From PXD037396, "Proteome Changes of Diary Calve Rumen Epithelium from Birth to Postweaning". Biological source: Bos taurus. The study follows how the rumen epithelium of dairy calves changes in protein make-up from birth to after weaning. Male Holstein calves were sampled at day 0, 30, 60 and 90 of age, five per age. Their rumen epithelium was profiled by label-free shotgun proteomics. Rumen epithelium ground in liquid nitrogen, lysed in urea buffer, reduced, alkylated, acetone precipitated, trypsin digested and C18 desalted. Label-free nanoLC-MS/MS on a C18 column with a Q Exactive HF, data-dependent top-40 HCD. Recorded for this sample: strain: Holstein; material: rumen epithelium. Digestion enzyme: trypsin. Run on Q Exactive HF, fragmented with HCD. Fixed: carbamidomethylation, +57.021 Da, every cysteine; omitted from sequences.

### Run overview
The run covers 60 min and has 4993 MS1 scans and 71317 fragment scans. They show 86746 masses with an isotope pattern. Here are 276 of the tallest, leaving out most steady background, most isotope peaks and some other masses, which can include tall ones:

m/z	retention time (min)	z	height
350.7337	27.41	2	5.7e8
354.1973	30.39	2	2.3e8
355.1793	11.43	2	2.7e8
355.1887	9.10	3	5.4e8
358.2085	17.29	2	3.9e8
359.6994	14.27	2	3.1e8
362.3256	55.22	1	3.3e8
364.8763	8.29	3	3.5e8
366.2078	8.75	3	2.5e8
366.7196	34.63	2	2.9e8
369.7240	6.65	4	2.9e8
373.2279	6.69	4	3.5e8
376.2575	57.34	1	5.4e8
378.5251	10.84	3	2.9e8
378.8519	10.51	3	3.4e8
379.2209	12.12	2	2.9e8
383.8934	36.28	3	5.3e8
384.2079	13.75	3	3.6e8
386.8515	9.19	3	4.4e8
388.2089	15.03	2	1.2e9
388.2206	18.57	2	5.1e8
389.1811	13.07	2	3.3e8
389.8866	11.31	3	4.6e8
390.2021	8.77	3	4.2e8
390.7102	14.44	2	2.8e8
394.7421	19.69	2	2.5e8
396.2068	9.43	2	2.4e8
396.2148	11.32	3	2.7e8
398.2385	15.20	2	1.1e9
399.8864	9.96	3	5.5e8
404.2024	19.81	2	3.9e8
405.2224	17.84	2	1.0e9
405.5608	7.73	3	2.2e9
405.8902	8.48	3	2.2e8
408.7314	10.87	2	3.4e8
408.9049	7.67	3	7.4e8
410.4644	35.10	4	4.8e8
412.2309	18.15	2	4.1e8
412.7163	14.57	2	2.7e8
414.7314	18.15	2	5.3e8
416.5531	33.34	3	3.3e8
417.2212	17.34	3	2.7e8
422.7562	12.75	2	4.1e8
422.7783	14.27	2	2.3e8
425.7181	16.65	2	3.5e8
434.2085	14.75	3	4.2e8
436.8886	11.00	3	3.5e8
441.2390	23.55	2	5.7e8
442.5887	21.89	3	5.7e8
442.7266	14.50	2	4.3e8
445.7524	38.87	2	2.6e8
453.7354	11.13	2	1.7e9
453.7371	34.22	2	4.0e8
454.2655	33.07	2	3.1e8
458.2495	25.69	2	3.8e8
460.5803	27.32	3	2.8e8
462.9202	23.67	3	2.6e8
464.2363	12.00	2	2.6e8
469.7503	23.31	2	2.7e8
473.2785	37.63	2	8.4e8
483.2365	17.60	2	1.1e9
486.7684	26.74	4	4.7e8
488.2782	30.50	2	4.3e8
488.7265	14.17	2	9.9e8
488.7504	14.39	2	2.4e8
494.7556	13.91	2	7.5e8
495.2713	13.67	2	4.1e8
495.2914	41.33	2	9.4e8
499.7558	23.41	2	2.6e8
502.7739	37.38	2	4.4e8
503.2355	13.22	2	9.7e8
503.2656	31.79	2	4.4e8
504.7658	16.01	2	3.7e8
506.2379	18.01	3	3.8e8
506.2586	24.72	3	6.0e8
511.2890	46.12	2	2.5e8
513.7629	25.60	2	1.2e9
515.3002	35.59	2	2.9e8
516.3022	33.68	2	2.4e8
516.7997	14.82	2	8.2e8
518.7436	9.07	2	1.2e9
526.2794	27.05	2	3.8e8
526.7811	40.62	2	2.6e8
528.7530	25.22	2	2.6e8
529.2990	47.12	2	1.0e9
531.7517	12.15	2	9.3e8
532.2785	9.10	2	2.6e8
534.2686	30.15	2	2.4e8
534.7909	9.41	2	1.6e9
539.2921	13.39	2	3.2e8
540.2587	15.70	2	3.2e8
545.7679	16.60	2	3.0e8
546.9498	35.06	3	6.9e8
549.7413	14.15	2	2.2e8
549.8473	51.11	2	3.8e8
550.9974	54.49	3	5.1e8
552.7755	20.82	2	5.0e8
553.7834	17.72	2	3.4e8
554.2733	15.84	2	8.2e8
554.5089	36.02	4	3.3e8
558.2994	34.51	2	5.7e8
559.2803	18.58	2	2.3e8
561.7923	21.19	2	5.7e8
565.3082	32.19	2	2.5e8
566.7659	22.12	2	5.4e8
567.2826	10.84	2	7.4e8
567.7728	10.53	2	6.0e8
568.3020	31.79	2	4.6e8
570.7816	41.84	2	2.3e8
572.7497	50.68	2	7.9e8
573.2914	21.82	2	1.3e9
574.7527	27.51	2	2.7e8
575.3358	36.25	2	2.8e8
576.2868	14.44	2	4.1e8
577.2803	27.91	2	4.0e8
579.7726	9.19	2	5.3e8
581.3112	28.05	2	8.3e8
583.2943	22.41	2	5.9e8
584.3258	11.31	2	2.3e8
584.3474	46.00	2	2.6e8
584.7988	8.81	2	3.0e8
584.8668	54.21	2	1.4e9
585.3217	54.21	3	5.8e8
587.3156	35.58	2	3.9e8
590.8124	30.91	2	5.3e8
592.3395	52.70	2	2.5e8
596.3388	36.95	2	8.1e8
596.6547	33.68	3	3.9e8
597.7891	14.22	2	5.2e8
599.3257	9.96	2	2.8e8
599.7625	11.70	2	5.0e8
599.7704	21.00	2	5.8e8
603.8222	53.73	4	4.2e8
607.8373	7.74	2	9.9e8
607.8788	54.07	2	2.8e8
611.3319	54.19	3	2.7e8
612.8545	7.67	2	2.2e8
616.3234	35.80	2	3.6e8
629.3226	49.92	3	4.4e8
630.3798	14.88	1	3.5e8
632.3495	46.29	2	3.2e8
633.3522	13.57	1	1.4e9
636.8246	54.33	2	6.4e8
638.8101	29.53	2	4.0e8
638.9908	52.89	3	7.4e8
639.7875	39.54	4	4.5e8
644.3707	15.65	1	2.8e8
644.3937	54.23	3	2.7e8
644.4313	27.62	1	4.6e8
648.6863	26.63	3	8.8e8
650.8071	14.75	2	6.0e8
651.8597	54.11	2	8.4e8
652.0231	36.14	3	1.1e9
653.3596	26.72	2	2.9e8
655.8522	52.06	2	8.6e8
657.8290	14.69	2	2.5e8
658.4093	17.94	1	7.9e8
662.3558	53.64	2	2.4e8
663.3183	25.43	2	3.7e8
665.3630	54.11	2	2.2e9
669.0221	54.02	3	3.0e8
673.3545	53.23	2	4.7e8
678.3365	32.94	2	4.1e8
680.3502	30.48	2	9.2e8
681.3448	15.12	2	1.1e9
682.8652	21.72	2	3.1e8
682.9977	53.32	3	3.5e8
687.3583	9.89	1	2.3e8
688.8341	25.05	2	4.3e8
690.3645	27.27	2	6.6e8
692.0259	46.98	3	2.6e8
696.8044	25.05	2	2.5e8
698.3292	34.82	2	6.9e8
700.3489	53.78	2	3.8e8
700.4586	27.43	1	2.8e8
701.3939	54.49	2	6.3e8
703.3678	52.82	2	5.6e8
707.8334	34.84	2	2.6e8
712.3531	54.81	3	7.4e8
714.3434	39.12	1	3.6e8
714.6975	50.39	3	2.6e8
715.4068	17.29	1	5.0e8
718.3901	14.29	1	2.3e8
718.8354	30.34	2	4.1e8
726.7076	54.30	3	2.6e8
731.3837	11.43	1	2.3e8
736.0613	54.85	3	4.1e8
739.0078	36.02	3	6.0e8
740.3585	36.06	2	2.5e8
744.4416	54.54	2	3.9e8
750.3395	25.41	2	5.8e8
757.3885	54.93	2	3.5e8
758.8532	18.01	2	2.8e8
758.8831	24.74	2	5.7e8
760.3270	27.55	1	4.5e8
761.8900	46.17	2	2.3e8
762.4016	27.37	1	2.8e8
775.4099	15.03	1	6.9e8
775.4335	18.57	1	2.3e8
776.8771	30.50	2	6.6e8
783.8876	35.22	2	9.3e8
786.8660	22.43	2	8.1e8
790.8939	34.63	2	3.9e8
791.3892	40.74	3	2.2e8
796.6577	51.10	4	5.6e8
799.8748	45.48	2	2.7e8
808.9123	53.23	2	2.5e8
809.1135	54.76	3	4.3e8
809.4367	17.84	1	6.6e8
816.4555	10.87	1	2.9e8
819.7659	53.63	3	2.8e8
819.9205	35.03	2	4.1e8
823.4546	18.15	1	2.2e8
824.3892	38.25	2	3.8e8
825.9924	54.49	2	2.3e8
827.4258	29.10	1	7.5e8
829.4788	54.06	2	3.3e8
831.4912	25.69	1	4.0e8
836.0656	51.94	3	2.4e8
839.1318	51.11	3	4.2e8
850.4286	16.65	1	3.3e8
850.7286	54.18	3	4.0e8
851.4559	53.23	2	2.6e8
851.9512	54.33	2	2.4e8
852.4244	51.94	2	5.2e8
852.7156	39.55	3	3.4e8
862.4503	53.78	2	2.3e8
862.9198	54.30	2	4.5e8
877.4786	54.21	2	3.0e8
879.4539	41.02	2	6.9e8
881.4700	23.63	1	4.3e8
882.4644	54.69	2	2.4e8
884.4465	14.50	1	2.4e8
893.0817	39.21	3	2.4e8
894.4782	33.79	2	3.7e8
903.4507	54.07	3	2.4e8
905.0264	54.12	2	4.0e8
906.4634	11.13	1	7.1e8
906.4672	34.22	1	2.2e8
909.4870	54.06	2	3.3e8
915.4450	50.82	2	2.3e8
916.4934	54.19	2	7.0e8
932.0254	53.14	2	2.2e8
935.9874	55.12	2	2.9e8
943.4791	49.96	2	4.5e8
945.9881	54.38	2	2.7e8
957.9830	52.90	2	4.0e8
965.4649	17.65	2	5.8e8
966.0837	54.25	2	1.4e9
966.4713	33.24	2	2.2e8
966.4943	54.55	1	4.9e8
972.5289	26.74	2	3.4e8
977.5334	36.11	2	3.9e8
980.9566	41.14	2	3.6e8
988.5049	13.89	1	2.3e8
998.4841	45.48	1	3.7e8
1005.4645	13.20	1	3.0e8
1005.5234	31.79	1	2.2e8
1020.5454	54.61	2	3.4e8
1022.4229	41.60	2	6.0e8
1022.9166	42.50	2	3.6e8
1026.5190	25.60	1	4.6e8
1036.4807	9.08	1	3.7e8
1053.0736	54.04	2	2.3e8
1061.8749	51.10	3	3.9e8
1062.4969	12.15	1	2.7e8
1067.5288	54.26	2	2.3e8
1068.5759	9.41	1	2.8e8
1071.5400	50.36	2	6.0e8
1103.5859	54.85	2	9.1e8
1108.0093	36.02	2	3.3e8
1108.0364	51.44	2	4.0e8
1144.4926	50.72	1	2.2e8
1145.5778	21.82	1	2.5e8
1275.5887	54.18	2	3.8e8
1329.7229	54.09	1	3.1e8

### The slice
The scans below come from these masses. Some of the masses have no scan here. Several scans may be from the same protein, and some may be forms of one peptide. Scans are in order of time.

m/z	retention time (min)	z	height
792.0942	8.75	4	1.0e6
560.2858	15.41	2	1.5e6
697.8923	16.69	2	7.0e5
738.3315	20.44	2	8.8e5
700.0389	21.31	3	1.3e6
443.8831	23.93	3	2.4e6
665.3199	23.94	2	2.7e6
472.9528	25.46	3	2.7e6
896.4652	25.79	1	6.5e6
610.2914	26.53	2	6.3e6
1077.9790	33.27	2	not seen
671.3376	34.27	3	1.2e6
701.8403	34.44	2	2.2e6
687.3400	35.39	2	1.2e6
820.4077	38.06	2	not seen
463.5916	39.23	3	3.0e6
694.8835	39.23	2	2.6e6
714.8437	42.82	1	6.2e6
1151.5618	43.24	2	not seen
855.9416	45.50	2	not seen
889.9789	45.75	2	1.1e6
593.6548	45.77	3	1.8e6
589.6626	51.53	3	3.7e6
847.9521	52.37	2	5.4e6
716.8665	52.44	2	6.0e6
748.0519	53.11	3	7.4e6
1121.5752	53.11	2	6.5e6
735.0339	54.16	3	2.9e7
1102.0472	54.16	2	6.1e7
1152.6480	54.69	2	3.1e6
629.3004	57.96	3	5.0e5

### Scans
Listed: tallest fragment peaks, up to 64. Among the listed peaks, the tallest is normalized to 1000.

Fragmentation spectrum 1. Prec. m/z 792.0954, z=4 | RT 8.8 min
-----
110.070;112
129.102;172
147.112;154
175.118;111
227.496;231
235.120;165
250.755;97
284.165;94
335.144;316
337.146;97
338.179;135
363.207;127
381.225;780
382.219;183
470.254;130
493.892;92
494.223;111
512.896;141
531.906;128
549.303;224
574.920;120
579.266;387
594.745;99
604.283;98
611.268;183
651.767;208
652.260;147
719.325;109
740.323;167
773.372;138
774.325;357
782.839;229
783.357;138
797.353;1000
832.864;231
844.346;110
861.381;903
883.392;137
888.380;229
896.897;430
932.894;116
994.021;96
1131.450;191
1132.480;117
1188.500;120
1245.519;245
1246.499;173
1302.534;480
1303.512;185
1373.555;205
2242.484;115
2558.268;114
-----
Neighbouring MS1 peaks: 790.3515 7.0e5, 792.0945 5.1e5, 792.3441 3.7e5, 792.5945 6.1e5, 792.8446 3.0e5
Fragment assignments:
| m/z | ion |
|---|---|
| 147.11 | y_1 +K |
| 381.23 | y_3 +PH |
| 611.27 | y_5 +DD |
| 888.38 | y_7 +NY |
| 1131.45 | y_10 +GGE |
| 1188.50 | y_11 +G |
| 594.75 | y_11^2+ |
| 1245.52 | y_12 +G |
| 1302.53 | y_13 +G |
| 651.77 | y_13^2+ |
| 1373.56 | y_14 +A |
| 740.32 | b_17^2+ |
| 493.89 | b_17^3+ |
| 512.90 | b_18^3+ +G |
| 797.35 | b_19^2+ +G |
| 531.91 | b_19^3+ |
| 832.86 | b_20^2+ +A |
| 861.38 | b_21^2+ +G |
| 896.90 | b_22^2+ +A |
| 129.10 | y_1-18 |
| 235.12 | int PH |
| 110.07 | immonium H |
| 494.22 | b_17^3+ isotope |
Ranking:
1. LKTDNAGDQHGGGGGGGGGAGAAGGGGGENYDDPHK (90%)

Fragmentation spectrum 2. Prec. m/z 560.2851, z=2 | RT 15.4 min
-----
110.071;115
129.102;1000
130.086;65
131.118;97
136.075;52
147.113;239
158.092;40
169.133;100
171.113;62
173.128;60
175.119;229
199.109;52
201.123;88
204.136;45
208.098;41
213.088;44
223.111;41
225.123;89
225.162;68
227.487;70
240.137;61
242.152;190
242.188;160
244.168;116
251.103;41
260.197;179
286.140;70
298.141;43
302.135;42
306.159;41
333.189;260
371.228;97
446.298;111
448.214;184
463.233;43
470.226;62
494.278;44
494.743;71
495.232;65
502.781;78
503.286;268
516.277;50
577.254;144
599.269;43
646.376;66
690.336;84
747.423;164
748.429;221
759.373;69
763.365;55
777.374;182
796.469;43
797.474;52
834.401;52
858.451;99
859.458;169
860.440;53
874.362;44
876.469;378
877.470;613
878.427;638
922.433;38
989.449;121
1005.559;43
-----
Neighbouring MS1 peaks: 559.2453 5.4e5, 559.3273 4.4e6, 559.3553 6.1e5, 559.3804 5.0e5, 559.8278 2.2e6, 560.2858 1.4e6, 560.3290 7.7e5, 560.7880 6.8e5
Fragment assignments:
| m/z | ion |
|---|---|
| 175.12 | y_1 +R |
| 333.19 | y_3 +GT |
| 448.21 | y_4 +N[Deamidated] |
| 577.25 | y_5 +E |
| 690.34 | y_6 +L |
| 777.37 | y_7 +S |
| 878.43 | y_8 +T |
| 242.15 | b_2 +LQ |
| 158.09 | y_1-17 |
| 759.37 | y_7-18 |
| 989.45 | y_9-17 |
| 494.74 | y_9-18^2+ |
| 495.23 | y_9-17^2+ |
| 225.12 | b_2-17 |
Ranking:
1. LQTSLEN[Deamidated]GTR (99%)

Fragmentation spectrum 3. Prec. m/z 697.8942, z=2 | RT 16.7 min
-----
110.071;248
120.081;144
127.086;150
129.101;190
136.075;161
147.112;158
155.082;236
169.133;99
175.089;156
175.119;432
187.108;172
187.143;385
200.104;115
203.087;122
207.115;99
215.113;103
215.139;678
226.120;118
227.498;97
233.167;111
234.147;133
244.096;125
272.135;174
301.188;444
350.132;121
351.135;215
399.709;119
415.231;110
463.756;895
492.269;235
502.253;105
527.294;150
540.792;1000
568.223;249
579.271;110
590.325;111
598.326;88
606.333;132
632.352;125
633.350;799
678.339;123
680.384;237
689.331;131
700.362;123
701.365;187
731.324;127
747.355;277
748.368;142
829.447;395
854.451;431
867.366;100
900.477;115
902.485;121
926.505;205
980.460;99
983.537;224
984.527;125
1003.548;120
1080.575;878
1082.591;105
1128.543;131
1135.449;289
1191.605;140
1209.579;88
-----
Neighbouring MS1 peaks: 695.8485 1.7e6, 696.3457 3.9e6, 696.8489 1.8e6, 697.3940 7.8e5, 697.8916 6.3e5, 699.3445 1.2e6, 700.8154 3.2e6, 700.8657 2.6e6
Fragment assignments:
| m/z | ion |
|---|---|
| 147.11 | y_1 +K |
| 829.45 | y_8 |
| 415.23 | y_8^2+ |
| 926.51 | y_9 +P |
| 463.76 | y_9^2+ |
| 983.54 | y_10 +G |
| 492.27 | y_10^2+ |
| 1080.58 | y_11 +P |
| 540.79 | y_11^2+ |
| 590.33 | y_12^2+ +V |
| 215.14 | b_2 +TL |
| 129.10 | y_1-18 |
| 187.14 | a_2 |
Ranking:
1. TLVPGPPGSSRPTK as its M+1 isotope (90%)

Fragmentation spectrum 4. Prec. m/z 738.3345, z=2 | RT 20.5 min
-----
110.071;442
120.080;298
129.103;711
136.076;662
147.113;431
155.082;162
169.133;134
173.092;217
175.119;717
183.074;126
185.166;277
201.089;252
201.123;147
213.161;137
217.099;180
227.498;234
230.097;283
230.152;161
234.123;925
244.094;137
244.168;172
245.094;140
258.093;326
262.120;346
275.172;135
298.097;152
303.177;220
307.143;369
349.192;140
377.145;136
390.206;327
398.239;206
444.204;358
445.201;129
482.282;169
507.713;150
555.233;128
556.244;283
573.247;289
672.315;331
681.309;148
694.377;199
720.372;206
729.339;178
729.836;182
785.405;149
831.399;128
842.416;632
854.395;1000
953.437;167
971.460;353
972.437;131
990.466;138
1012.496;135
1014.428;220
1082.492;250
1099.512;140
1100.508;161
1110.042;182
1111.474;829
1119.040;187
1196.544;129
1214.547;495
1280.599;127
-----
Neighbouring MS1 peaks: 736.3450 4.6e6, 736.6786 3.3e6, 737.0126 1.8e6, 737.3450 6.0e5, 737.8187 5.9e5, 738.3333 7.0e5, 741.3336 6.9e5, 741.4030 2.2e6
Fragment assignments:
| m/z | ion |
|---|---|
| 147.11 | y_1 +K |
| 307.14 | y_2 +C |
| 444.20 | y_3 +H |
| 573.25 | y_4 +E |
| 672.32 | y_5 +V |
| 785.41 | y_6 +L |
| 842.42 | y_7 +G |
| 971.46 | y_8 +E |
| 1099.51 | y_9 +Q |
| 1214.55 | y_10 +D |
| 681.31 | y_11^2+ +F |
| 262.12 | b_2 +NF |
| 377.15 | b_3 +D |
| 129.10 | y_1-18 |
| 555.23 | y_4-18 |
| 953.44 | y_8-18 |
| 1082.49 | y_9-17 |
| 1196.54 | y_10-18 |
| 245.09 | b_2-17 |
| 234.12 | a_2 |
| 729.34 | prec-18^2+ |
| 110.07 | immonium H |
| 120.08 | immonium F |
| 729.84 | prec-18^2+ isotope |
| 1100.51 | y_9 isotope |
Ranking:
1. NFDQEGLVEHCK (99%)

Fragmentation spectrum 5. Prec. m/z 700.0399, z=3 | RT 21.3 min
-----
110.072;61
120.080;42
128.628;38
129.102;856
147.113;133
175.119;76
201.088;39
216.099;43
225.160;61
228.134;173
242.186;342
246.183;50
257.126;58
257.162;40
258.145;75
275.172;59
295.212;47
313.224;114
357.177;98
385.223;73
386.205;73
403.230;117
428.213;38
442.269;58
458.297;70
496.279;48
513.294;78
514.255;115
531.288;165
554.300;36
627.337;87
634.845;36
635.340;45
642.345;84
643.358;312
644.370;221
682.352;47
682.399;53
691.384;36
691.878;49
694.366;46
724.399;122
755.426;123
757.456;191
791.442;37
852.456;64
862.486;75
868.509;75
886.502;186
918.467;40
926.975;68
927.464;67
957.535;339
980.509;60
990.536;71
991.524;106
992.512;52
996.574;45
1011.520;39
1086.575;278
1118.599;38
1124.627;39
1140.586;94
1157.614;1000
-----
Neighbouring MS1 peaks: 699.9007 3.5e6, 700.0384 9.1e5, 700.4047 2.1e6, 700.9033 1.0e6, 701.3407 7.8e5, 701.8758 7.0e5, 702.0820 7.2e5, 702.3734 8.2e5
Fragment assignments:
| m/z | ion |
|---|---|
| 147.11 | y_1 +K |
| 246.18 | y_2 +V |
| 791.44 | y_6 |
| 862.49 | y_7 +A |
| 990.54 | y_8 +Q |
| 1118.60 | y_9 +Q |
| 496.28 | b_4 |
| 724.40 | b_6 +ID |
| 852.46 | b_7 +Q |
| 980.51 | b_8 +Q |
| 926.98 | b_15^2+ |
| 129.10 | y_1-18 |
| 175.12 | b_3-18^2+ |
| 918.47 | b_15-17^2+ |
| 694.37 | prec-17^3+ |
Ranking:
1. RPLEIDQQQQAYRPEVK (90%)
Probably mixed in: LKAEAELLQQQK (2+, m/z 699.90): b_2 242.19, y_2 275.17, b_3 313.22, y_3 403.23, b_4 442.27, y_4 531.29, b_6 642.35, y_5 644.37, b_7 755.43, y_6 757.46, b_8 868.51, y_7 886.50, y_8 957.54, b_9 996.57, y_9 1086.58, b_10 1124.63, y_10 1157.61

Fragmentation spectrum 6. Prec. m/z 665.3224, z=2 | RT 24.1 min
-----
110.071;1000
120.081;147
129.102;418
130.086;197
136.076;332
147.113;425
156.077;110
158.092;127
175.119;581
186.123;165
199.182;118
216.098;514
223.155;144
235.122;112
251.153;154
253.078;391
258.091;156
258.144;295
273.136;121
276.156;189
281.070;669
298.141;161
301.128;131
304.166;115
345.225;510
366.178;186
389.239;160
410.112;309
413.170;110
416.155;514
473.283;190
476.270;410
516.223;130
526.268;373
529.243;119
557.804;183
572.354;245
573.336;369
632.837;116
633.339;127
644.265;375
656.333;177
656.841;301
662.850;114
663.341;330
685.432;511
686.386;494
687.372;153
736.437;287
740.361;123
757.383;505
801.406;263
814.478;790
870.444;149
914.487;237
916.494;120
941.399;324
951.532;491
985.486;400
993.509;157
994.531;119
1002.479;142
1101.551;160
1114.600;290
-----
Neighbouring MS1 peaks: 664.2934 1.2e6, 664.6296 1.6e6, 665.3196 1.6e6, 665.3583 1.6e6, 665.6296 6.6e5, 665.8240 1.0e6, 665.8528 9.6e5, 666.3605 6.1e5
Fragment assignments:
| m/z | ion |
|---|---|
| 147.11 | y_1 +K |
| 276.16 | y_2 +E |
| 389.24 | y_3 +I |
| 686.39 | y_6 +PAE |
| 801.41 | y_7 +D |
| 914.49 | y_8 +L |
| 526.27 | y_9^2+ +H |
| 416.16 | b_3 +YDH |
| 529.24 | b_4 +L |
| 644.27 | b_5 +D |
| 941.40 | b_8 +PAE |
| 129.10 | y_1-18 |
| 130.09 | y_1-17 |
| 258.14 | y_2-18 |
| 298.14 | int PAE |
| 366.18 | int DHL |
| 413.17 | int DPAE |
| 110.07 | immonium H |
| 136.08 | immonium Y |
Ranking:
1. YDHLDPAEIEK (99%)

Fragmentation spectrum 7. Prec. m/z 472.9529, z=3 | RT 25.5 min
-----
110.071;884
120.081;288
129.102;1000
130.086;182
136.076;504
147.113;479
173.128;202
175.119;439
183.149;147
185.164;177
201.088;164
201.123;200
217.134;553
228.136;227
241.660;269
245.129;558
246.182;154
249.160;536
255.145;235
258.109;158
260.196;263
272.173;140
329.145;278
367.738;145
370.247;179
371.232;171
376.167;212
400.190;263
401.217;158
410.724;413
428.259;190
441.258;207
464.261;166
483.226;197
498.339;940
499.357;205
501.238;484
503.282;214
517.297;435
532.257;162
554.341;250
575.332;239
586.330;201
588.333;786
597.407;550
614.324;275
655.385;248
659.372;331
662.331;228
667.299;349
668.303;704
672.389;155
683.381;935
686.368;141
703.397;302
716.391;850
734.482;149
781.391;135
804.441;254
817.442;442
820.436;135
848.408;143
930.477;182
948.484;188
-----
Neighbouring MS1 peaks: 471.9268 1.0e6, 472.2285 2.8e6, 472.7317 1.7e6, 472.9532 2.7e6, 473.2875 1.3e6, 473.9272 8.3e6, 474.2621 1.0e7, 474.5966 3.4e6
Fragment assignments:
| m/z | ion |
|---|---|
| 175.12 | y_1 +R |
| 272.17 | y_2 +P |
| 498.34 | y_4 +II |
| 597.41 | y_5 +V |
| 367.74 | y_6^2+ +H |
| 441.26 | b_4 |
| 554.34 | b_5 +I |
| 683.38 | b_6 +E |
| 820.44 | b_7 +H |
| 410.72 | b_7^2+ |
| 255.15 | y_2-17 |
| 120.08 | b_2-17^2+ |
| 655.39 | a_6 |
| 110.07 | immonium H |
Ranking:
1. RVNAIEHVIIPR (99%)
Probably mixed in: VKPFMTGAAEQIK (3+, m/z 473.93): y_1 147.11, y_2 260.20, y_4 517.30, y_5 588.33, y_6 659.37, y_7 716.39, y_8 817.44, y_9 948.48

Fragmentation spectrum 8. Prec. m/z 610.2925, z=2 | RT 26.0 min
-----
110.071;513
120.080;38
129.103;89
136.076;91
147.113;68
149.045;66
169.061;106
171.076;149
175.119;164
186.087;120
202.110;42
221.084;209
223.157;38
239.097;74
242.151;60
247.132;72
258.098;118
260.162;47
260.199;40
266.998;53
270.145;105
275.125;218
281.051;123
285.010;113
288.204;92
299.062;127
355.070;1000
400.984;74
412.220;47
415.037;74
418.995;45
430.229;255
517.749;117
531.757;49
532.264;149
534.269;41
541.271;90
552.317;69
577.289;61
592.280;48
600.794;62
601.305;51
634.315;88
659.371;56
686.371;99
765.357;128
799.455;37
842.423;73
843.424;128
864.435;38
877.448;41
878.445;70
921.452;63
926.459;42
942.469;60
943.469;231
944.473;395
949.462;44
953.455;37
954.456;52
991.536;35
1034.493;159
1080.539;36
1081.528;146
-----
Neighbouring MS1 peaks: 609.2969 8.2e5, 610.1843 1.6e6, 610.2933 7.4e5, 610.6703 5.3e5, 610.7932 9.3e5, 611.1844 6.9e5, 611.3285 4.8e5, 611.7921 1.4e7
Fragment assignments: none made
Ranking: unknown

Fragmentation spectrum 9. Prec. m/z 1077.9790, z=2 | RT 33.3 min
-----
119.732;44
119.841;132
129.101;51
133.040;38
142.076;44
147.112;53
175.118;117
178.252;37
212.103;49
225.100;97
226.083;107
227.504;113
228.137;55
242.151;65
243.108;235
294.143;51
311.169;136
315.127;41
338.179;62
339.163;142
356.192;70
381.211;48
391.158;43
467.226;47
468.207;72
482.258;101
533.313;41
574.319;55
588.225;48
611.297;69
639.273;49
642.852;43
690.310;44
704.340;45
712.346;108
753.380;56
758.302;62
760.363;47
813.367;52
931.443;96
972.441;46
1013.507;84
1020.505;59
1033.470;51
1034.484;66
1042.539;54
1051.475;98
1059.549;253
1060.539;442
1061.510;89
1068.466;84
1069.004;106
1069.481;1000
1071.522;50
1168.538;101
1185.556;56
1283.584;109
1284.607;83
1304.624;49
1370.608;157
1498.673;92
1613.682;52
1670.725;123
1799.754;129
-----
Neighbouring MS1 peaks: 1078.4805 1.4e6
Fragment assignments:
| m/z | ion |
|---|---|
| 147.11 | y_1 +K |
| 381.21 | y_3 +SF |
| 482.26 | y_4 +T |
| 611.30 | y_5 +E |
| 712.35 | y_6 +T |
| 972.44 | y_8 +ME |
| 1069.48 | y_9 +P |
| 1168.54 | y_10 +V |
| 1283.58 | y_11 +D |
| 1370.61 | y_12 +S |
| 1498.67 | y_13 +Q |
| 1613.68 | y_14 +D |
| 1670.73 | y_15 +G |
| 1799.75 | y_16 +E |
| 243.11 | b_2 +QN |
| 356.19 | b_3 +I |
| 129.10 | y_1-18 |
| 1051.48 | y_9-18 |
| 225.10 | b_2-18 |
| 226.08 | b_2-17 |
| 338.18 | b_3-18 |
| 339.16 | b_3-17 |
| 467.23 | b_4-18 |
| 468.21 | b_4-17 |
| 639.27 | b_6-18 |
| 1068.47 | b_10-18 |
Ranking:
1. QNIEGDQSDVPMETETSFK (99%)

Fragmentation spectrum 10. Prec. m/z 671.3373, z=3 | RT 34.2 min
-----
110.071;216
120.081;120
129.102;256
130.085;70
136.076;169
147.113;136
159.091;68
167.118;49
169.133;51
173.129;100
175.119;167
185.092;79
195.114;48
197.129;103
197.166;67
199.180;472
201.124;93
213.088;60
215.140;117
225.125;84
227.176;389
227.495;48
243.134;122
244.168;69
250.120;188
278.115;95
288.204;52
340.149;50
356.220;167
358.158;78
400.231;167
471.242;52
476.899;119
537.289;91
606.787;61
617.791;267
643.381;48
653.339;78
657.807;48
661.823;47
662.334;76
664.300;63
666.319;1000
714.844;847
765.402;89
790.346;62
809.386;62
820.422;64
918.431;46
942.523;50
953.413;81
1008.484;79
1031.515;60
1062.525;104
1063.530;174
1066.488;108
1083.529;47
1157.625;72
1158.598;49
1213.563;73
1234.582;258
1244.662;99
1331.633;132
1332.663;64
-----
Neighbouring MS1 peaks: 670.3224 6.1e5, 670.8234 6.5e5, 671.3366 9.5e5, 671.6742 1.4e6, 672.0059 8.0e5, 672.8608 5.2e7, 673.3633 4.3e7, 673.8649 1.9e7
Fragment assignments:
| m/z | ion |
|---|---|
| 175.12 | y_1 +R |
| 400.23 | y_4 +PGA |
| 537.29 | y_5 +H |
| 765.40 | y_7 +VE |
| 1008.48 | y_9 +QD |
| 1234.58 | y_11 +PE |
| 617.79 | y_11^2+ |
| 1331.63 | y_12 +P |
| 714.84 | y_13^2+ +P |
| 227.18 | b_2 +LL |
| 356.22 | b_3 +E |
| 657.81 | y_12-17^2+ |
| 199.18 | a_2 |
| 167.12 | int PP-28 |
| 185.09 | int DP-28 |
| 195.11 | int PP |
| 213.09 | int DP |
| 215.14 | int LE-28 |
| 225.13 | int LE-18 |
| 243.13 | int LE |
| 471.24 | int LELD |
| 110.07 | immonium H |
Ranking:
1. LLELDPPPEQDVEHPGAR (99%)

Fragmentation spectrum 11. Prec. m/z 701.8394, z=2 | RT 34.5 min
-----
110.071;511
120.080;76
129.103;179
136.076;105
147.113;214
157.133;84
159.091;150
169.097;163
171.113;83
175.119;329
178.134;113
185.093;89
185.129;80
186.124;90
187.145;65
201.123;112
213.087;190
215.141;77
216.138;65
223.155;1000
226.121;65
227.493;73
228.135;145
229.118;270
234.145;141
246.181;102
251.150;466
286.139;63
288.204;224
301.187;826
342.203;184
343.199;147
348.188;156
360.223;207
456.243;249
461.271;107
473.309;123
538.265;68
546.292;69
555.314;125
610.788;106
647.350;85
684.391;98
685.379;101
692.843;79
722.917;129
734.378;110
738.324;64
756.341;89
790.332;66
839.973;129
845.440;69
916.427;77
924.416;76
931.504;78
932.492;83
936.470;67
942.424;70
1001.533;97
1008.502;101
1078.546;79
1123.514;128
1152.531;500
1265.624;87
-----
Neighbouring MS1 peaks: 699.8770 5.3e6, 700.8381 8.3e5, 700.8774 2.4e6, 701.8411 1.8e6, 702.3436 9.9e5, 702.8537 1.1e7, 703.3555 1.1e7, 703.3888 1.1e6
Fragment assignments:
| m/z | ion |
|---|---|
| 147.11 | y_1 +K |
| 234.15 | y_2 +S |
| 348.19 | y_3 +N |
| 461.27 | y_4 +L |
| 647.35 | y_5 +W |
| 734.38 | y_6 +S |
| 936.47 | y_8 +AM |
| 1152.53 | y_10 +SE |
| 1265.62 | y_11 +I |
| 251.15 | b_2 +HI |
| 538.27 | b_5 +SEA |
| 756.34 | b_7 +MS |
| 942.42 | b_8 +W |
| 129.10 | y_1-18 |
| 216.14 | y_2-18 |
| 738.32 | b_7-18 |
| 924.42 | b_8-18 |
| 223.16 | a_2 |
| 692.84 | prec-18^2+ |
| 201.12 | int IS |
| 228.14 | int LN |
| 110.07 | immonium H |
| 159.09 | immonium W |
Ranking:
1. HISEAMSWLNSK (99%)

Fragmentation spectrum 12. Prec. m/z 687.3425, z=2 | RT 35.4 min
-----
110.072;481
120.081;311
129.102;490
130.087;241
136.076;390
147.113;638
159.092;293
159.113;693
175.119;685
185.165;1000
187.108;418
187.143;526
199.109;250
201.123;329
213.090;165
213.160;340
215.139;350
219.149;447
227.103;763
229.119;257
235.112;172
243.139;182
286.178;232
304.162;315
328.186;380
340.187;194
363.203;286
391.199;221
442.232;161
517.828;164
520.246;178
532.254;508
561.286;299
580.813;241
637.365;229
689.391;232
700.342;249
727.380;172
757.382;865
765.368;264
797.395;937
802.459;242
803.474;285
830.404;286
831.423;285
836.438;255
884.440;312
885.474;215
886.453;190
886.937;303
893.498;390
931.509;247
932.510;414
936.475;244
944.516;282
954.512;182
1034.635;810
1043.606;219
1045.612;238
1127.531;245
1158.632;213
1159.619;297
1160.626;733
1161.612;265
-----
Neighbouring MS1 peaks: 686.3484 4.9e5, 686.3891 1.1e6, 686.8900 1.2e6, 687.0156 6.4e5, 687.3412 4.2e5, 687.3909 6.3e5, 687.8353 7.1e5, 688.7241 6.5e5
Fragment assignments:
| m/z | ion |
|---|---|
| 147.11 | y_1 +K |
| 532.25 | y_4 +PQC |
| 700.34 | y_6 +PA |
| 797.40 | y_7 +P |
| 884.44 | y_8 +S |
| 1127.53 | y_10 +GW |
| 304.16 | b_3 +FVG |
| 129.10 | y_1-18 |
| 130.09 | y_1-17 |
| 219.15 | a_2 |
| 120.08 | immonium F |
| 159.09 | immonium W |
Ranking:
1. FVGWSPPAPQCK (90%)

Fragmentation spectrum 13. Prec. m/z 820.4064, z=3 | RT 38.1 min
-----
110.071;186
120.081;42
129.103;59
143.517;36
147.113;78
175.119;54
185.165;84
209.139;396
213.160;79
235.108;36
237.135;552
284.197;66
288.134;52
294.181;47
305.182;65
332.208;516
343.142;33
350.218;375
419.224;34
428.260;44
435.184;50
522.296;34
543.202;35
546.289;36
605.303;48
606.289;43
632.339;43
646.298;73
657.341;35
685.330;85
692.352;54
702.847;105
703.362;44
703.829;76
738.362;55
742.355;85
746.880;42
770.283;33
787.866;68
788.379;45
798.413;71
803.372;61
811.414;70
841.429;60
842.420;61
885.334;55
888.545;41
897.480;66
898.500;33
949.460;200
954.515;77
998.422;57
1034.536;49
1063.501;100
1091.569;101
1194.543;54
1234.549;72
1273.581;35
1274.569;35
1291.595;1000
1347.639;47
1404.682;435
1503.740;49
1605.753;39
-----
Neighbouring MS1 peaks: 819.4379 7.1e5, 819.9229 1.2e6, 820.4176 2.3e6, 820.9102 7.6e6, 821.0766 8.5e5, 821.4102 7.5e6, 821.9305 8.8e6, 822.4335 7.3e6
Fragment assignments: none made
Ranking: no reliable match

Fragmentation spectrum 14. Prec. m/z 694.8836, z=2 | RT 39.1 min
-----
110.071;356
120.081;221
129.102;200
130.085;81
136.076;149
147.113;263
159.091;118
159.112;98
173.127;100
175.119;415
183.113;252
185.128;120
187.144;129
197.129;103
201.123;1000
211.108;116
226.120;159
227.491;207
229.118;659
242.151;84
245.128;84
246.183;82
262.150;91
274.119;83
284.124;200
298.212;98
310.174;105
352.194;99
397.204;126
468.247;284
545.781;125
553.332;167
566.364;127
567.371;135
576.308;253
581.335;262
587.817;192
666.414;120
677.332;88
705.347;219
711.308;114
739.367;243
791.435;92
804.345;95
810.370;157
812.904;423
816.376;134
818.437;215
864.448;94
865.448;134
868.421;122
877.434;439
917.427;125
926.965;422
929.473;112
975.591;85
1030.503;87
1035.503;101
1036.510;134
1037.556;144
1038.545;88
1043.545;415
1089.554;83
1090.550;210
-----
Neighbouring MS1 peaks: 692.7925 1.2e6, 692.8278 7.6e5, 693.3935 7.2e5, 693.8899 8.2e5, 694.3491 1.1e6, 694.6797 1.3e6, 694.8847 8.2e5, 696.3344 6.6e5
Fragment assignments:
| m/z | ion |
|---|---|
| 147.11 | y_1 +K |
| 246.18 | y_2 +V |
| 1037.56 | y_8 |
| 587.82 | y_9^2+ +H |
| 352.19 | b_3 +TLH |
| 804.35 | b_6 +YEC |
| 917.43 | b_7 +I |
| 1030.50 | b_8 +I |
| 129.10 | y_1-18 |
| 130.09 | y_1-17 |
| 197.13 | b_2-18 |
| 187.14 | a_2 |
| 110.07 | immonium H |
| 136.08 | immonium Y |
Ranking:
1. TLHYECIILVK (99%)

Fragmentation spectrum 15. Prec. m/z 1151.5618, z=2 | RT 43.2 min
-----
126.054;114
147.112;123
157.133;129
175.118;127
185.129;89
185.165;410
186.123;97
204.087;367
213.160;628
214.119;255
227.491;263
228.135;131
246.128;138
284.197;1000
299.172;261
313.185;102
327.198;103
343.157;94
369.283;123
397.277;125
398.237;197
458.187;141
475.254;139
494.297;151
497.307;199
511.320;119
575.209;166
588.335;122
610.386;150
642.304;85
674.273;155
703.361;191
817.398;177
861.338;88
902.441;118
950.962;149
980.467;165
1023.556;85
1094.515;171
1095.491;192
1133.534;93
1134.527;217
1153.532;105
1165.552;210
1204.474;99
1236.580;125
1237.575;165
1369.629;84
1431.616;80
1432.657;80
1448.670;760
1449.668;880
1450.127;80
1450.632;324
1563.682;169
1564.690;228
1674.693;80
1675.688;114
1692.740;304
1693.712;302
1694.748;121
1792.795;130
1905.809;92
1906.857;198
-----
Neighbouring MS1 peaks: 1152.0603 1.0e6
Fragment assignments:
| m/z | ion |
|---|---|
| 147.11 | y_1 +K |
| 475.25 | y_4 +NDV |
| 588.34 | y_5 +I |
| 703.36 | y_6 +D |
| 817.40 | y_7 +N |
| 980.47 | y_8 +Y |
| 1094.52 | y_9 +N |
| 1165.55 | y_10 +A |
| 1236.58 | y_11 +A |
| 1448.67 | y_13 +PD |
| 1563.68 | y_14 +D |
| 1692.74 | y_15 +E |
| 1905.81 | y_17 +NV |
| 213.16 | b_2 +VI |
| 284.20 | b_3 +A |
| 397.28 | b_4 +I |
| 511.32 | b_5 +N |
| 610.39 | b_6 +V |
| 1431.62 | y_13-17 |
| 1674.69 | y_15-18 |
| 1675.69 | y_15-17 |
| 494.30 | b_5-17 |
| 185.17 | a_2 |
| 369.28 | a_4 |
| 157.13 | int IA-28 |
| 185.13 | int IA |
| 186.12 | int NV-28 |
| 214.12 | int NV |
| 228.14 | int IN |
| 299.17 | int AIN |
| 398.24 | int AINV |
| 458.19 | int NVED |
| 1237.58 | y_11 isotope |
| 1449.67 | y_13 isotope |
| 1564.69 | y_14 isotope |
Ranking:
1. VIAINVEDPDAANYNDINDVK (99%)

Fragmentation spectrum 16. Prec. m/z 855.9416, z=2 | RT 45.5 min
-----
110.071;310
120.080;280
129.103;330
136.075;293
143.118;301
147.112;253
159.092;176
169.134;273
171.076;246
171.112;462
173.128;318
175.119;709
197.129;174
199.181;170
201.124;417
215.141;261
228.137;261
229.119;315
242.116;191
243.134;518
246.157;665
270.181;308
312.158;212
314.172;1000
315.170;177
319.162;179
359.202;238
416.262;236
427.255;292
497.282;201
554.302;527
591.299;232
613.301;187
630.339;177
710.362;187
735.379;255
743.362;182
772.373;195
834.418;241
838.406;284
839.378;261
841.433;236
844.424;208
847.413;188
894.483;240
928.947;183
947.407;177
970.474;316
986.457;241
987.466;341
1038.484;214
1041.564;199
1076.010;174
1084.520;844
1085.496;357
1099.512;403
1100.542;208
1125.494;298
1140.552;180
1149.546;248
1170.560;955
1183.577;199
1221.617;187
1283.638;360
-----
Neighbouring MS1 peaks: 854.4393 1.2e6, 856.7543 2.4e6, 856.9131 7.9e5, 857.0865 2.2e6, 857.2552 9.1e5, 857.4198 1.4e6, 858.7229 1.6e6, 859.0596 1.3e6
Fragment assignments:
| m/z | ion |
|---|---|
| 175.12 | y_1 +R |
| 246.16 | y_2 +A |
| 591.30 | y_5 +MVD |
| 841.43 | y_7 +HL |
| 970.47 | y_8 +E |
| 1099.51 | y_9 +E |
| 1170.56 | y_10 +A |
| 1283.64 | y_11 +I |
| 243.13 | b_2 +LE |
| 314.17 | b_3 +A |
| 427.26 | b_4 +L |
| 215.14 | a_2 |
| 110.07 | immonium H |
Ranking:
1. LEALIAEEHLMVDAR as its M+1 isotope (90%)

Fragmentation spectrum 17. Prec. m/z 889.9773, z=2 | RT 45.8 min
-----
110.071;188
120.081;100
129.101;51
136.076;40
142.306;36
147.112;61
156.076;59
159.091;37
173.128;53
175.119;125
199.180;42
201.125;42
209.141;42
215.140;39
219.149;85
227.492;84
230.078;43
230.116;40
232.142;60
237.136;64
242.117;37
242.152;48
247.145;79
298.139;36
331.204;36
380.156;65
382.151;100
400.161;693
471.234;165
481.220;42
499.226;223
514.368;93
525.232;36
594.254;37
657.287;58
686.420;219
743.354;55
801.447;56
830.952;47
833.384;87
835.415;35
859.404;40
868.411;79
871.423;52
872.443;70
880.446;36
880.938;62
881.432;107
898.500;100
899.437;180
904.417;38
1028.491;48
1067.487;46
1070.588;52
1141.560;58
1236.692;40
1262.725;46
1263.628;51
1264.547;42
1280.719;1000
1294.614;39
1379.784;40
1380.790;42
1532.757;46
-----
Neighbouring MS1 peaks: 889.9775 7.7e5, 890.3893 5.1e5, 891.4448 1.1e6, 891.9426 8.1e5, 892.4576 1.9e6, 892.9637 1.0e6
Fragment assignments:
| m/z | ion |
|---|---|
| 175.12 | y_1 +R |
| 514.37 | y_4 +ILI |
| 686.42 | y_6 +GD |
| 801.45 | y_7 +N[Deamidated] |
| 898.50 | y_8 +P |
| 1070.59 | y_10 +AT |
| 1280.72 | y_12 +PL |
| 1379.78 | y_13 +V |
| 400.16 | b_3 +FDH |
| 499.23 | b_4 +V |
| 1262.73 | y_12-18 |
| 382.15 | b_3-18 |
| 481.22 | b_4-18 |
| 471.23 | a_4 |
| 209.14 | int HV-28 |
| 237.14 | int HV |
| 110.07 | immonium H |
| 120.08 | immonium F |
| 1380.79 | y_13 isotope |
Ranking:
1. FDHVPLATPN[Deamidated]GDILIR (99%)

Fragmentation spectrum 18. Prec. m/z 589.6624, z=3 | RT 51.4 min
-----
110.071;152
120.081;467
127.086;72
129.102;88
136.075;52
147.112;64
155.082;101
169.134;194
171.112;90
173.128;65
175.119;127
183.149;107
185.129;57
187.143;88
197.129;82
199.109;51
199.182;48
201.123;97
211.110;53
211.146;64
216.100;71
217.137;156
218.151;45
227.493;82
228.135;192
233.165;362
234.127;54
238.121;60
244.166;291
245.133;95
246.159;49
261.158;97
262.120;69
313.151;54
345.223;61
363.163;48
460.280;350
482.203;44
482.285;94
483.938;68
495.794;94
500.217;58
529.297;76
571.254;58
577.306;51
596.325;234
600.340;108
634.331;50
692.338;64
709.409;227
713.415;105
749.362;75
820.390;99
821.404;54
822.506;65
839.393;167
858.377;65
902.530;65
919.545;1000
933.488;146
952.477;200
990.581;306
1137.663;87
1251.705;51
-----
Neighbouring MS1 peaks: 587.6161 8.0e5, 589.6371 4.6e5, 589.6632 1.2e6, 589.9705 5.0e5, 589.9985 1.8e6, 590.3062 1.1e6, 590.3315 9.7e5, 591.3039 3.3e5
Fragment assignments:
| m/z | ion |
|---|---|
| 175.12 | y_1 +R |
| 246.16 | y_2 +A |
| 345.22 | y_3 +V |
| 482.29 | y_4 +H |
| 596.33 | y_5 +N |
| 709.41 | y_6 +I |
| 822.51 | y_7 +I |
| 919.55 | y_8 +P |
| 460.28 | y_8^2+ |
| 990.58 | y_9 +A |
| 495.79 | y_9^2+ |
| 1137.66 | y_10 +F |
| 1251.71 | y_11 +N |
| 483.94 | y_13^3+ +PT |
| 261.16 | b_2 +LF |
| 902.53 | y_8-17 |
| 233.17 | a_2 |
| 127.09 | int GP-28 |
| 155.08 | int GP |
| 171.11 | int VA |
| 183.15 | int PI-28 |
| 199.11 | int PT |
| 211.15 | int PI |
| 216.10 | int TN |
| 228.14 | int IN |
| 262.12 | int NF |
| 313.15 | int PTN |
| 110.07 | immonium H |
| 120.08 | immonium F |
Ranking:
1. LFGPTNFAPIINHVAR (99%)

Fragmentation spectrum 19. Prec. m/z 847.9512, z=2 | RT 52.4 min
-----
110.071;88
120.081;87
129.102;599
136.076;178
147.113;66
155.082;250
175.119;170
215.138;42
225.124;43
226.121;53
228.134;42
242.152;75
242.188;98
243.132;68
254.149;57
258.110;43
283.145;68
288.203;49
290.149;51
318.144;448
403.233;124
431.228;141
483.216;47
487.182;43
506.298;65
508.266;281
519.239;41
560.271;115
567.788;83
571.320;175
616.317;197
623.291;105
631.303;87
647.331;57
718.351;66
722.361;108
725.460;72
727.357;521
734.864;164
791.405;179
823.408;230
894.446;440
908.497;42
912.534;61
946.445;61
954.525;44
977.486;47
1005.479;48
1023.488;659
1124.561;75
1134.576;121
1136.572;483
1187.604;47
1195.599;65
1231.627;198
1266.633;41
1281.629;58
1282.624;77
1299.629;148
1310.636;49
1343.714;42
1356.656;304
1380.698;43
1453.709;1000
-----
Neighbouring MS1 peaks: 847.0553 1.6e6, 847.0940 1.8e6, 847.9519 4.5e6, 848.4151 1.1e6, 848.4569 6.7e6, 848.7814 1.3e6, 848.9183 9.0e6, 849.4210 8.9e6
Fragment assignments:
| m/z | ion |
|---|---|
| 175.12 | y_1 +R |
| 508.27 | y_3 +WF |
| 623.29 | y_4 +D |
| 722.36 | y_5 +V |
| 823.41 | y_6 +T |
| 894.45 | y_7 +A |
| 1023.49 | y_8 +E |
| 1136.57 | y_9 +L |
| 1299.63 | y_10 +Y |
| 1356.66 | y_11 +G |
| 1453.71 | y_12 +P |
| 727.36 | y_12^2+ |
| 791.41 | y_13^2+ +K |
| 242.19 | b_2 +LK |
| 1005.48 | y_8-18 |
| 560.27 | y_9-17^2+ |
| 1281.63 | y_10-18 |
| 718.35 | y_12-18^2+ |
| 155.08 | int PG |
| 215.14 | int LE-28 |
| 225.12 | int LE-18 |
| 243.13 | int LE |
| 318.14 | int PGY |
| 431.23 | int PGYL |
| 120.08 | immonium F |
| 136.08 | immonium Y |
| 1282.62 | y_10-18 isotope |
Ranking:
1. LKPGYLEATVDWFR (99%)

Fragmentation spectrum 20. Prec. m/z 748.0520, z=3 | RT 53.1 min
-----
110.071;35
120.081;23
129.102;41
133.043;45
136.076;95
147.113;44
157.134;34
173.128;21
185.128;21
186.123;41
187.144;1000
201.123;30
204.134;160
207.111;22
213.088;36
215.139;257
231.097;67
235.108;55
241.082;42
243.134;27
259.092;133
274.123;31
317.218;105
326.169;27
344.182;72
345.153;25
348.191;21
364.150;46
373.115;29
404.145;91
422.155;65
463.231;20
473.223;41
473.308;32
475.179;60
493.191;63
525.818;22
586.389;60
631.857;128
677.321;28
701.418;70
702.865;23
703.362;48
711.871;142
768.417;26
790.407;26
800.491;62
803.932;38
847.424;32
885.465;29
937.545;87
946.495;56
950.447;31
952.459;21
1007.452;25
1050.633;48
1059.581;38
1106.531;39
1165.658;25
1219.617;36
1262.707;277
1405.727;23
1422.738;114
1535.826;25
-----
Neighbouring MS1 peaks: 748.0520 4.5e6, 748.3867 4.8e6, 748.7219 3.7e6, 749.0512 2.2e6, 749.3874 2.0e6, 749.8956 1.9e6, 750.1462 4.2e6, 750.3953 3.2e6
Fragment assignments:
| m/z | ion |
|---|---|
| 147.11 | y_1 +K |
| 204.13 | y_2 +G |
| 317.22 | y_3 +L |
| 473.31 | y_5 +GV |
| 586.39 | y_6 +L |
| 701.42 | y_7 +D |
| 800.49 | y_8 +V |
| 937.55 | y_9 +H |
| 1050.63 | y_10 +L |
| 525.82 | y_10^2+ |
| 1165.66 | y_11 +D |
| 1262.71 | y_12 +P |
| 631.86 | y_12^2+ |
| 1422.74 | y_13 +C |
| 711.87 | y_13^2+ |
| 1535.83 | y_14 +I |
| 768.42 | y_14^2+ |
| 803.93 | y_15^2+ +A |
| 885.47 | y_16^2+ +Y |
| 215.14 | b_2 +TI |
| 344.18 | b_3 +E |
| 473.22 | b_4 +E |
| 129.10 | y_1-18 |
| 186.12 | y_2-18 |
| 1405.73 | y_13-17 |
| 702.87 | y_13-18^2+ |
| 703.36 | y_13-17^2+ |
| 326.17 | b_3-18 |
| 187.14 | a_2 |
| 157.13 | int AI-28 |
| 185.13 | int AI |
| 207.11 | int YA-28 |
| 213.09 | int PD |
| 231.10 | int EE-28 |
| 235.11 | int YA |
| 241.08 | int EE-18 |
| 243.13 | int IE |
| 259.09 | int EE |
| 274.12 | int IC |
| 348.19 | int YAI |
| 364.15 | int EYA |
| 373.12 | int CPD |
| 404.15 | int EEY-18 |
| 422.16 | int EEY |
| 463.23 | int PDLH |
| 493.19 | int EEYA |
| 677.32 | int PDLHVD |
| 110.07 | immonium H |
| 133.04 | immonium C(cam) |
| 136.08 | immonium Y |
Ranking:
1. TIEEYAICPDLHVDLGVLGK (99%)

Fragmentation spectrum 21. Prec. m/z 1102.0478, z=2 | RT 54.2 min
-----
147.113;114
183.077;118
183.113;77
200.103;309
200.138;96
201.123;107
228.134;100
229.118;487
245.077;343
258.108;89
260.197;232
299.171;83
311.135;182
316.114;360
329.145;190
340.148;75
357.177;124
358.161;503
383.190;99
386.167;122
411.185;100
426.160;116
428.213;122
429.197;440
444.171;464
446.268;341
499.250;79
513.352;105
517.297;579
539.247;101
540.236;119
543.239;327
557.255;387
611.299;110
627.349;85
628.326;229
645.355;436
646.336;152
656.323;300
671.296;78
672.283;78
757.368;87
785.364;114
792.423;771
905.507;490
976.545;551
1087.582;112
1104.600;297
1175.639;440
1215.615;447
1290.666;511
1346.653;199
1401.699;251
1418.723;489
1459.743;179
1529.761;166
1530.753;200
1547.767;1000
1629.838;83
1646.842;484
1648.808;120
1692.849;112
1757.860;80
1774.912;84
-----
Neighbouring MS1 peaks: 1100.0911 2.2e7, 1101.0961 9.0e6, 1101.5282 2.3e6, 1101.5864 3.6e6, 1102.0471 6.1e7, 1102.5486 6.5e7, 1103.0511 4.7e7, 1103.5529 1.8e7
Fragment assignments:
| m/z | ion |
|---|---|
| 147.11 | y_1 +K |
| 260.20 | y_2 +L |
| 517.30 | y_5 +AGE |
| 645.36 | y_6 +Q |
| 792.42 | y_7 +F |
| 905.51 | y_8 +L |
| 976.55 | y_9 +A |
| 1104.60 | y_10 +Q |
| 1175.64 | y_11 +A |
| 1290.67 | y_12 +D |
| 1418.72 | y_13 +Q |
| 1547.77 | y_14 +E |
| 1646.84 | y_15 +V |
| 229.12 | b_2 +ID |
| 358.16 | b_3 +E |
| 429.20 | b_4 +A |
| 557.26 | b_5 +Q |
| 656.32 | b_6 +V |
| 785.36 | b_7 +E |
| 627.35 | y_6-18 |
| 628.33 | y_6-17 |
| 1087.58 | y_10-17 |
| 1401.70 | y_13-17 |
| 1529.76 | y_14-18 |
| 1530.75 | y_14-17 |
| 340.15 | b_3-18 |
| 411.19 | b_4-18 |
| 539.25 | b_5-18 |
| 201.12 | a_2 |
| 757.37 | a_7 |
| 200.10 | int AQ |
| 200.14 | int QV-28 |
| 228.13 | int QV |
| 245.08 | int DE |
| 258.11 | int EQ |
| 299.17 | int AQV |
| 311.14 | int EAQ-18 |
| 316.11 | int DEA |
| 329.15 | int EAQ |
| 357.18 | int QVE |
| 386.17 | int DAQA |
| 428.21 | int EAQV |
| 444.17 | int DEAQ |
Ranking:
1. IDEAQVEQDAQALFQAGELK (99%)

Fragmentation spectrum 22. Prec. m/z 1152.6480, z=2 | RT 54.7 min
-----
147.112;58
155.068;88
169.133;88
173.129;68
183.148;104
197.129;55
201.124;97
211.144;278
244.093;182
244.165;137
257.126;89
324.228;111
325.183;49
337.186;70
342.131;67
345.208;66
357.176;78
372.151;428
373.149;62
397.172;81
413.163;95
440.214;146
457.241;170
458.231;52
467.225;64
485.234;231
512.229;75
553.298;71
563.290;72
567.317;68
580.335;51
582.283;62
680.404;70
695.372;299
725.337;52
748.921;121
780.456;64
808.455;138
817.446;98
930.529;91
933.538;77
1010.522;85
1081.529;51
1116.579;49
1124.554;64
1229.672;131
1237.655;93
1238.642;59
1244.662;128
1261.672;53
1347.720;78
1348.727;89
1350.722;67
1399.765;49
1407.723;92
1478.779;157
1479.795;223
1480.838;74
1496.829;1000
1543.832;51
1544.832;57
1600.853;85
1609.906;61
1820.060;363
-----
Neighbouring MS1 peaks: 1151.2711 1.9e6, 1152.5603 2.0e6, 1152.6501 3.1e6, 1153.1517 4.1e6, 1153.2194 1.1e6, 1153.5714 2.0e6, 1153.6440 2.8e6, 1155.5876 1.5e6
Fragment assignments:
| m/z | ion |
|---|---|
| 147.11 | y_1 +K |
| 817.45 | y_7 |
| 930.53 | y_8 +I |
| 1229.67 | y_11 +GEI |
| 1399.77 | y_13 +GI |
| 1496.83 | y_14 +P |
| 748.92 | y_14^2+ |
| 1609.91 | y_15 +I |
| 1820.06 | y_17 +PL |
| 257.13 | b_3 +GAQ |
| 372.15 | b_4 +D |
| 485.23 | b_5 +I |
| 582.28 | b_6 +P |
| 695.37 | b_7 +L |
| 808.46 | b_8 +I |
| 1261.67 | b_13 |
| 1479.80 | y_14-17 |
| 467.23 | b_5-18 |
| 1244.66 | b_13-17 |
| 457.24 | a_5 |
| 780.46 | a_8 |
| 183.15 | int IP-28 |
| 211.14 | int IP |
| 244.09 | int QD |
| 324.23 | int IPL |
| 357.18 | int QDI |
| 567.32 | int PGIGEI |
Ranking:
1. GAQDIPLIPGIGEIINTDNIIK (99%)

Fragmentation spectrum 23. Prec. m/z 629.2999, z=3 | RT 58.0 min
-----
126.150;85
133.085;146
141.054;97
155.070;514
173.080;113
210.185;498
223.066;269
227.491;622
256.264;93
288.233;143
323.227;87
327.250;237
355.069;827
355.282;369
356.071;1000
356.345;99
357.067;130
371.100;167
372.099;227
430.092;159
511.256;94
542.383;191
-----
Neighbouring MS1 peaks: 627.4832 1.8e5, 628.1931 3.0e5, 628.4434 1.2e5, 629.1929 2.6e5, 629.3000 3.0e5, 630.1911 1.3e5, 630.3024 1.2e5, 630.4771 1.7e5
Fragment assignments: none made
Ranking: no peptide assigned

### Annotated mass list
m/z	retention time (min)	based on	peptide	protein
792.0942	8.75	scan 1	LKTDNAGDQHGGGGGGGGGAGAAGGGGGENYDDPHK	HNRNPL
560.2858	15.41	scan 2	LQTSLEN[Deamidated]GTR	FKBP8
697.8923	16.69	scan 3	TLVPGPPGSSRPTK as its M+1 isotope	FKBP8
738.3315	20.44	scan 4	NFDQEGLVEHCK	RNF114
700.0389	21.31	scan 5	RPLEIDQQQQAYRPEVK	HNRNPUL1
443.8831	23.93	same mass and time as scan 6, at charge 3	YDHLDPAEIEK	HSPA4L
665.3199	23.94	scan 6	YDHLDPAEIEK	HSPA4L
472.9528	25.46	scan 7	RVNAIEHVIIPR	ATP6V1D
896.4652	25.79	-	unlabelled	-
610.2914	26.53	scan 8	unlabelled	-
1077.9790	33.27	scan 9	QNIEGDQSDVPMETETSFK	HSPA4L
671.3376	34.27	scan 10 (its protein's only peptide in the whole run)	LLELDPPPEQDVEHPGAR	CATHL7 (rests on one peptide)
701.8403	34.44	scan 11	HISEAMSWLNSK	HSPA4L
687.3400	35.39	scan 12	FVGWSPPAPQCK	Sushi domain-containing protein (G3N0S9)
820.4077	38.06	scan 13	unlabelled	-
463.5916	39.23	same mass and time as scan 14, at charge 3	TLHYECIILVK	NUDT5
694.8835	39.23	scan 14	TLHYECIILVK	NUDT5
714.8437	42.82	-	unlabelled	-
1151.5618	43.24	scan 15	VIAINVEDPDAANYNDINDVK	PPA1
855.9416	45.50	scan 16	LEALIAEEHLMVDAR as its M+1 isotope	NUDT5
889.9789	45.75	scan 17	FDHVPLATPN[Deamidated]GDILIR	ABCD3
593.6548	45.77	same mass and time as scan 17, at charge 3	FDHVPLATPN[Deamidated]GDILIR	ABCD3
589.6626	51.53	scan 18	LFGPTNFAPIINHVAR	CPNE1
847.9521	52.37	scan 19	LKPGYLEATVDWFR	PPA1
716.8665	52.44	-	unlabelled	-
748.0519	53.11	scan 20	TIEEYAICPDLHVDLGVLGK	PGM1
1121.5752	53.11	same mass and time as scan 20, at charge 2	TIEEYAICPDLHVDLGVLGK	PGM1
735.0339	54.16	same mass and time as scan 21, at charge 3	IDEAQVEQDAQALFQAGELK	ANXA5
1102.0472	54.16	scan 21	IDEAQVEQDAQALFQAGELK	ANXA5
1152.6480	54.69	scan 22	GAQDIPLIPGIGEIINTDNIIK	ABCD3
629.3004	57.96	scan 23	unlabelled	-

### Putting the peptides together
- Scans 2 and 3: 2 peptides of peptidylprolyl isomerase (FKBP8, A0A3Q1LK42). These scans cover residues 139-152 and 160-169 of its 445 residues.
- Scans 6, 9 and 11: 3 peptides of Heat shock 70 kDa protein 4L (HSPA4L, A0A3Q1M7L5). These scans cover residues 684-702, 910-920 and 924-935 of its 1023 residues.
- Scans 14 and 16: 2 peptides of Nudix hydrolase 5 (NUDT5, A0ABI0NQX7). These scans cover residues 70-80 and 181-195 of its 218 residues.
- Scans 15 and 19: 2 peptides of Inorganic pyrophosphatase (PPA1, P37980). These scans cover residues 156-176 and 178-191 of its 289 residues.
- Scans 17 and 22: 2 peptides of ATP binding cassette subfamily D member 3 (ABCD3, A0A3Q1LG95). These scans cover residues 420-457 of its 659 residues.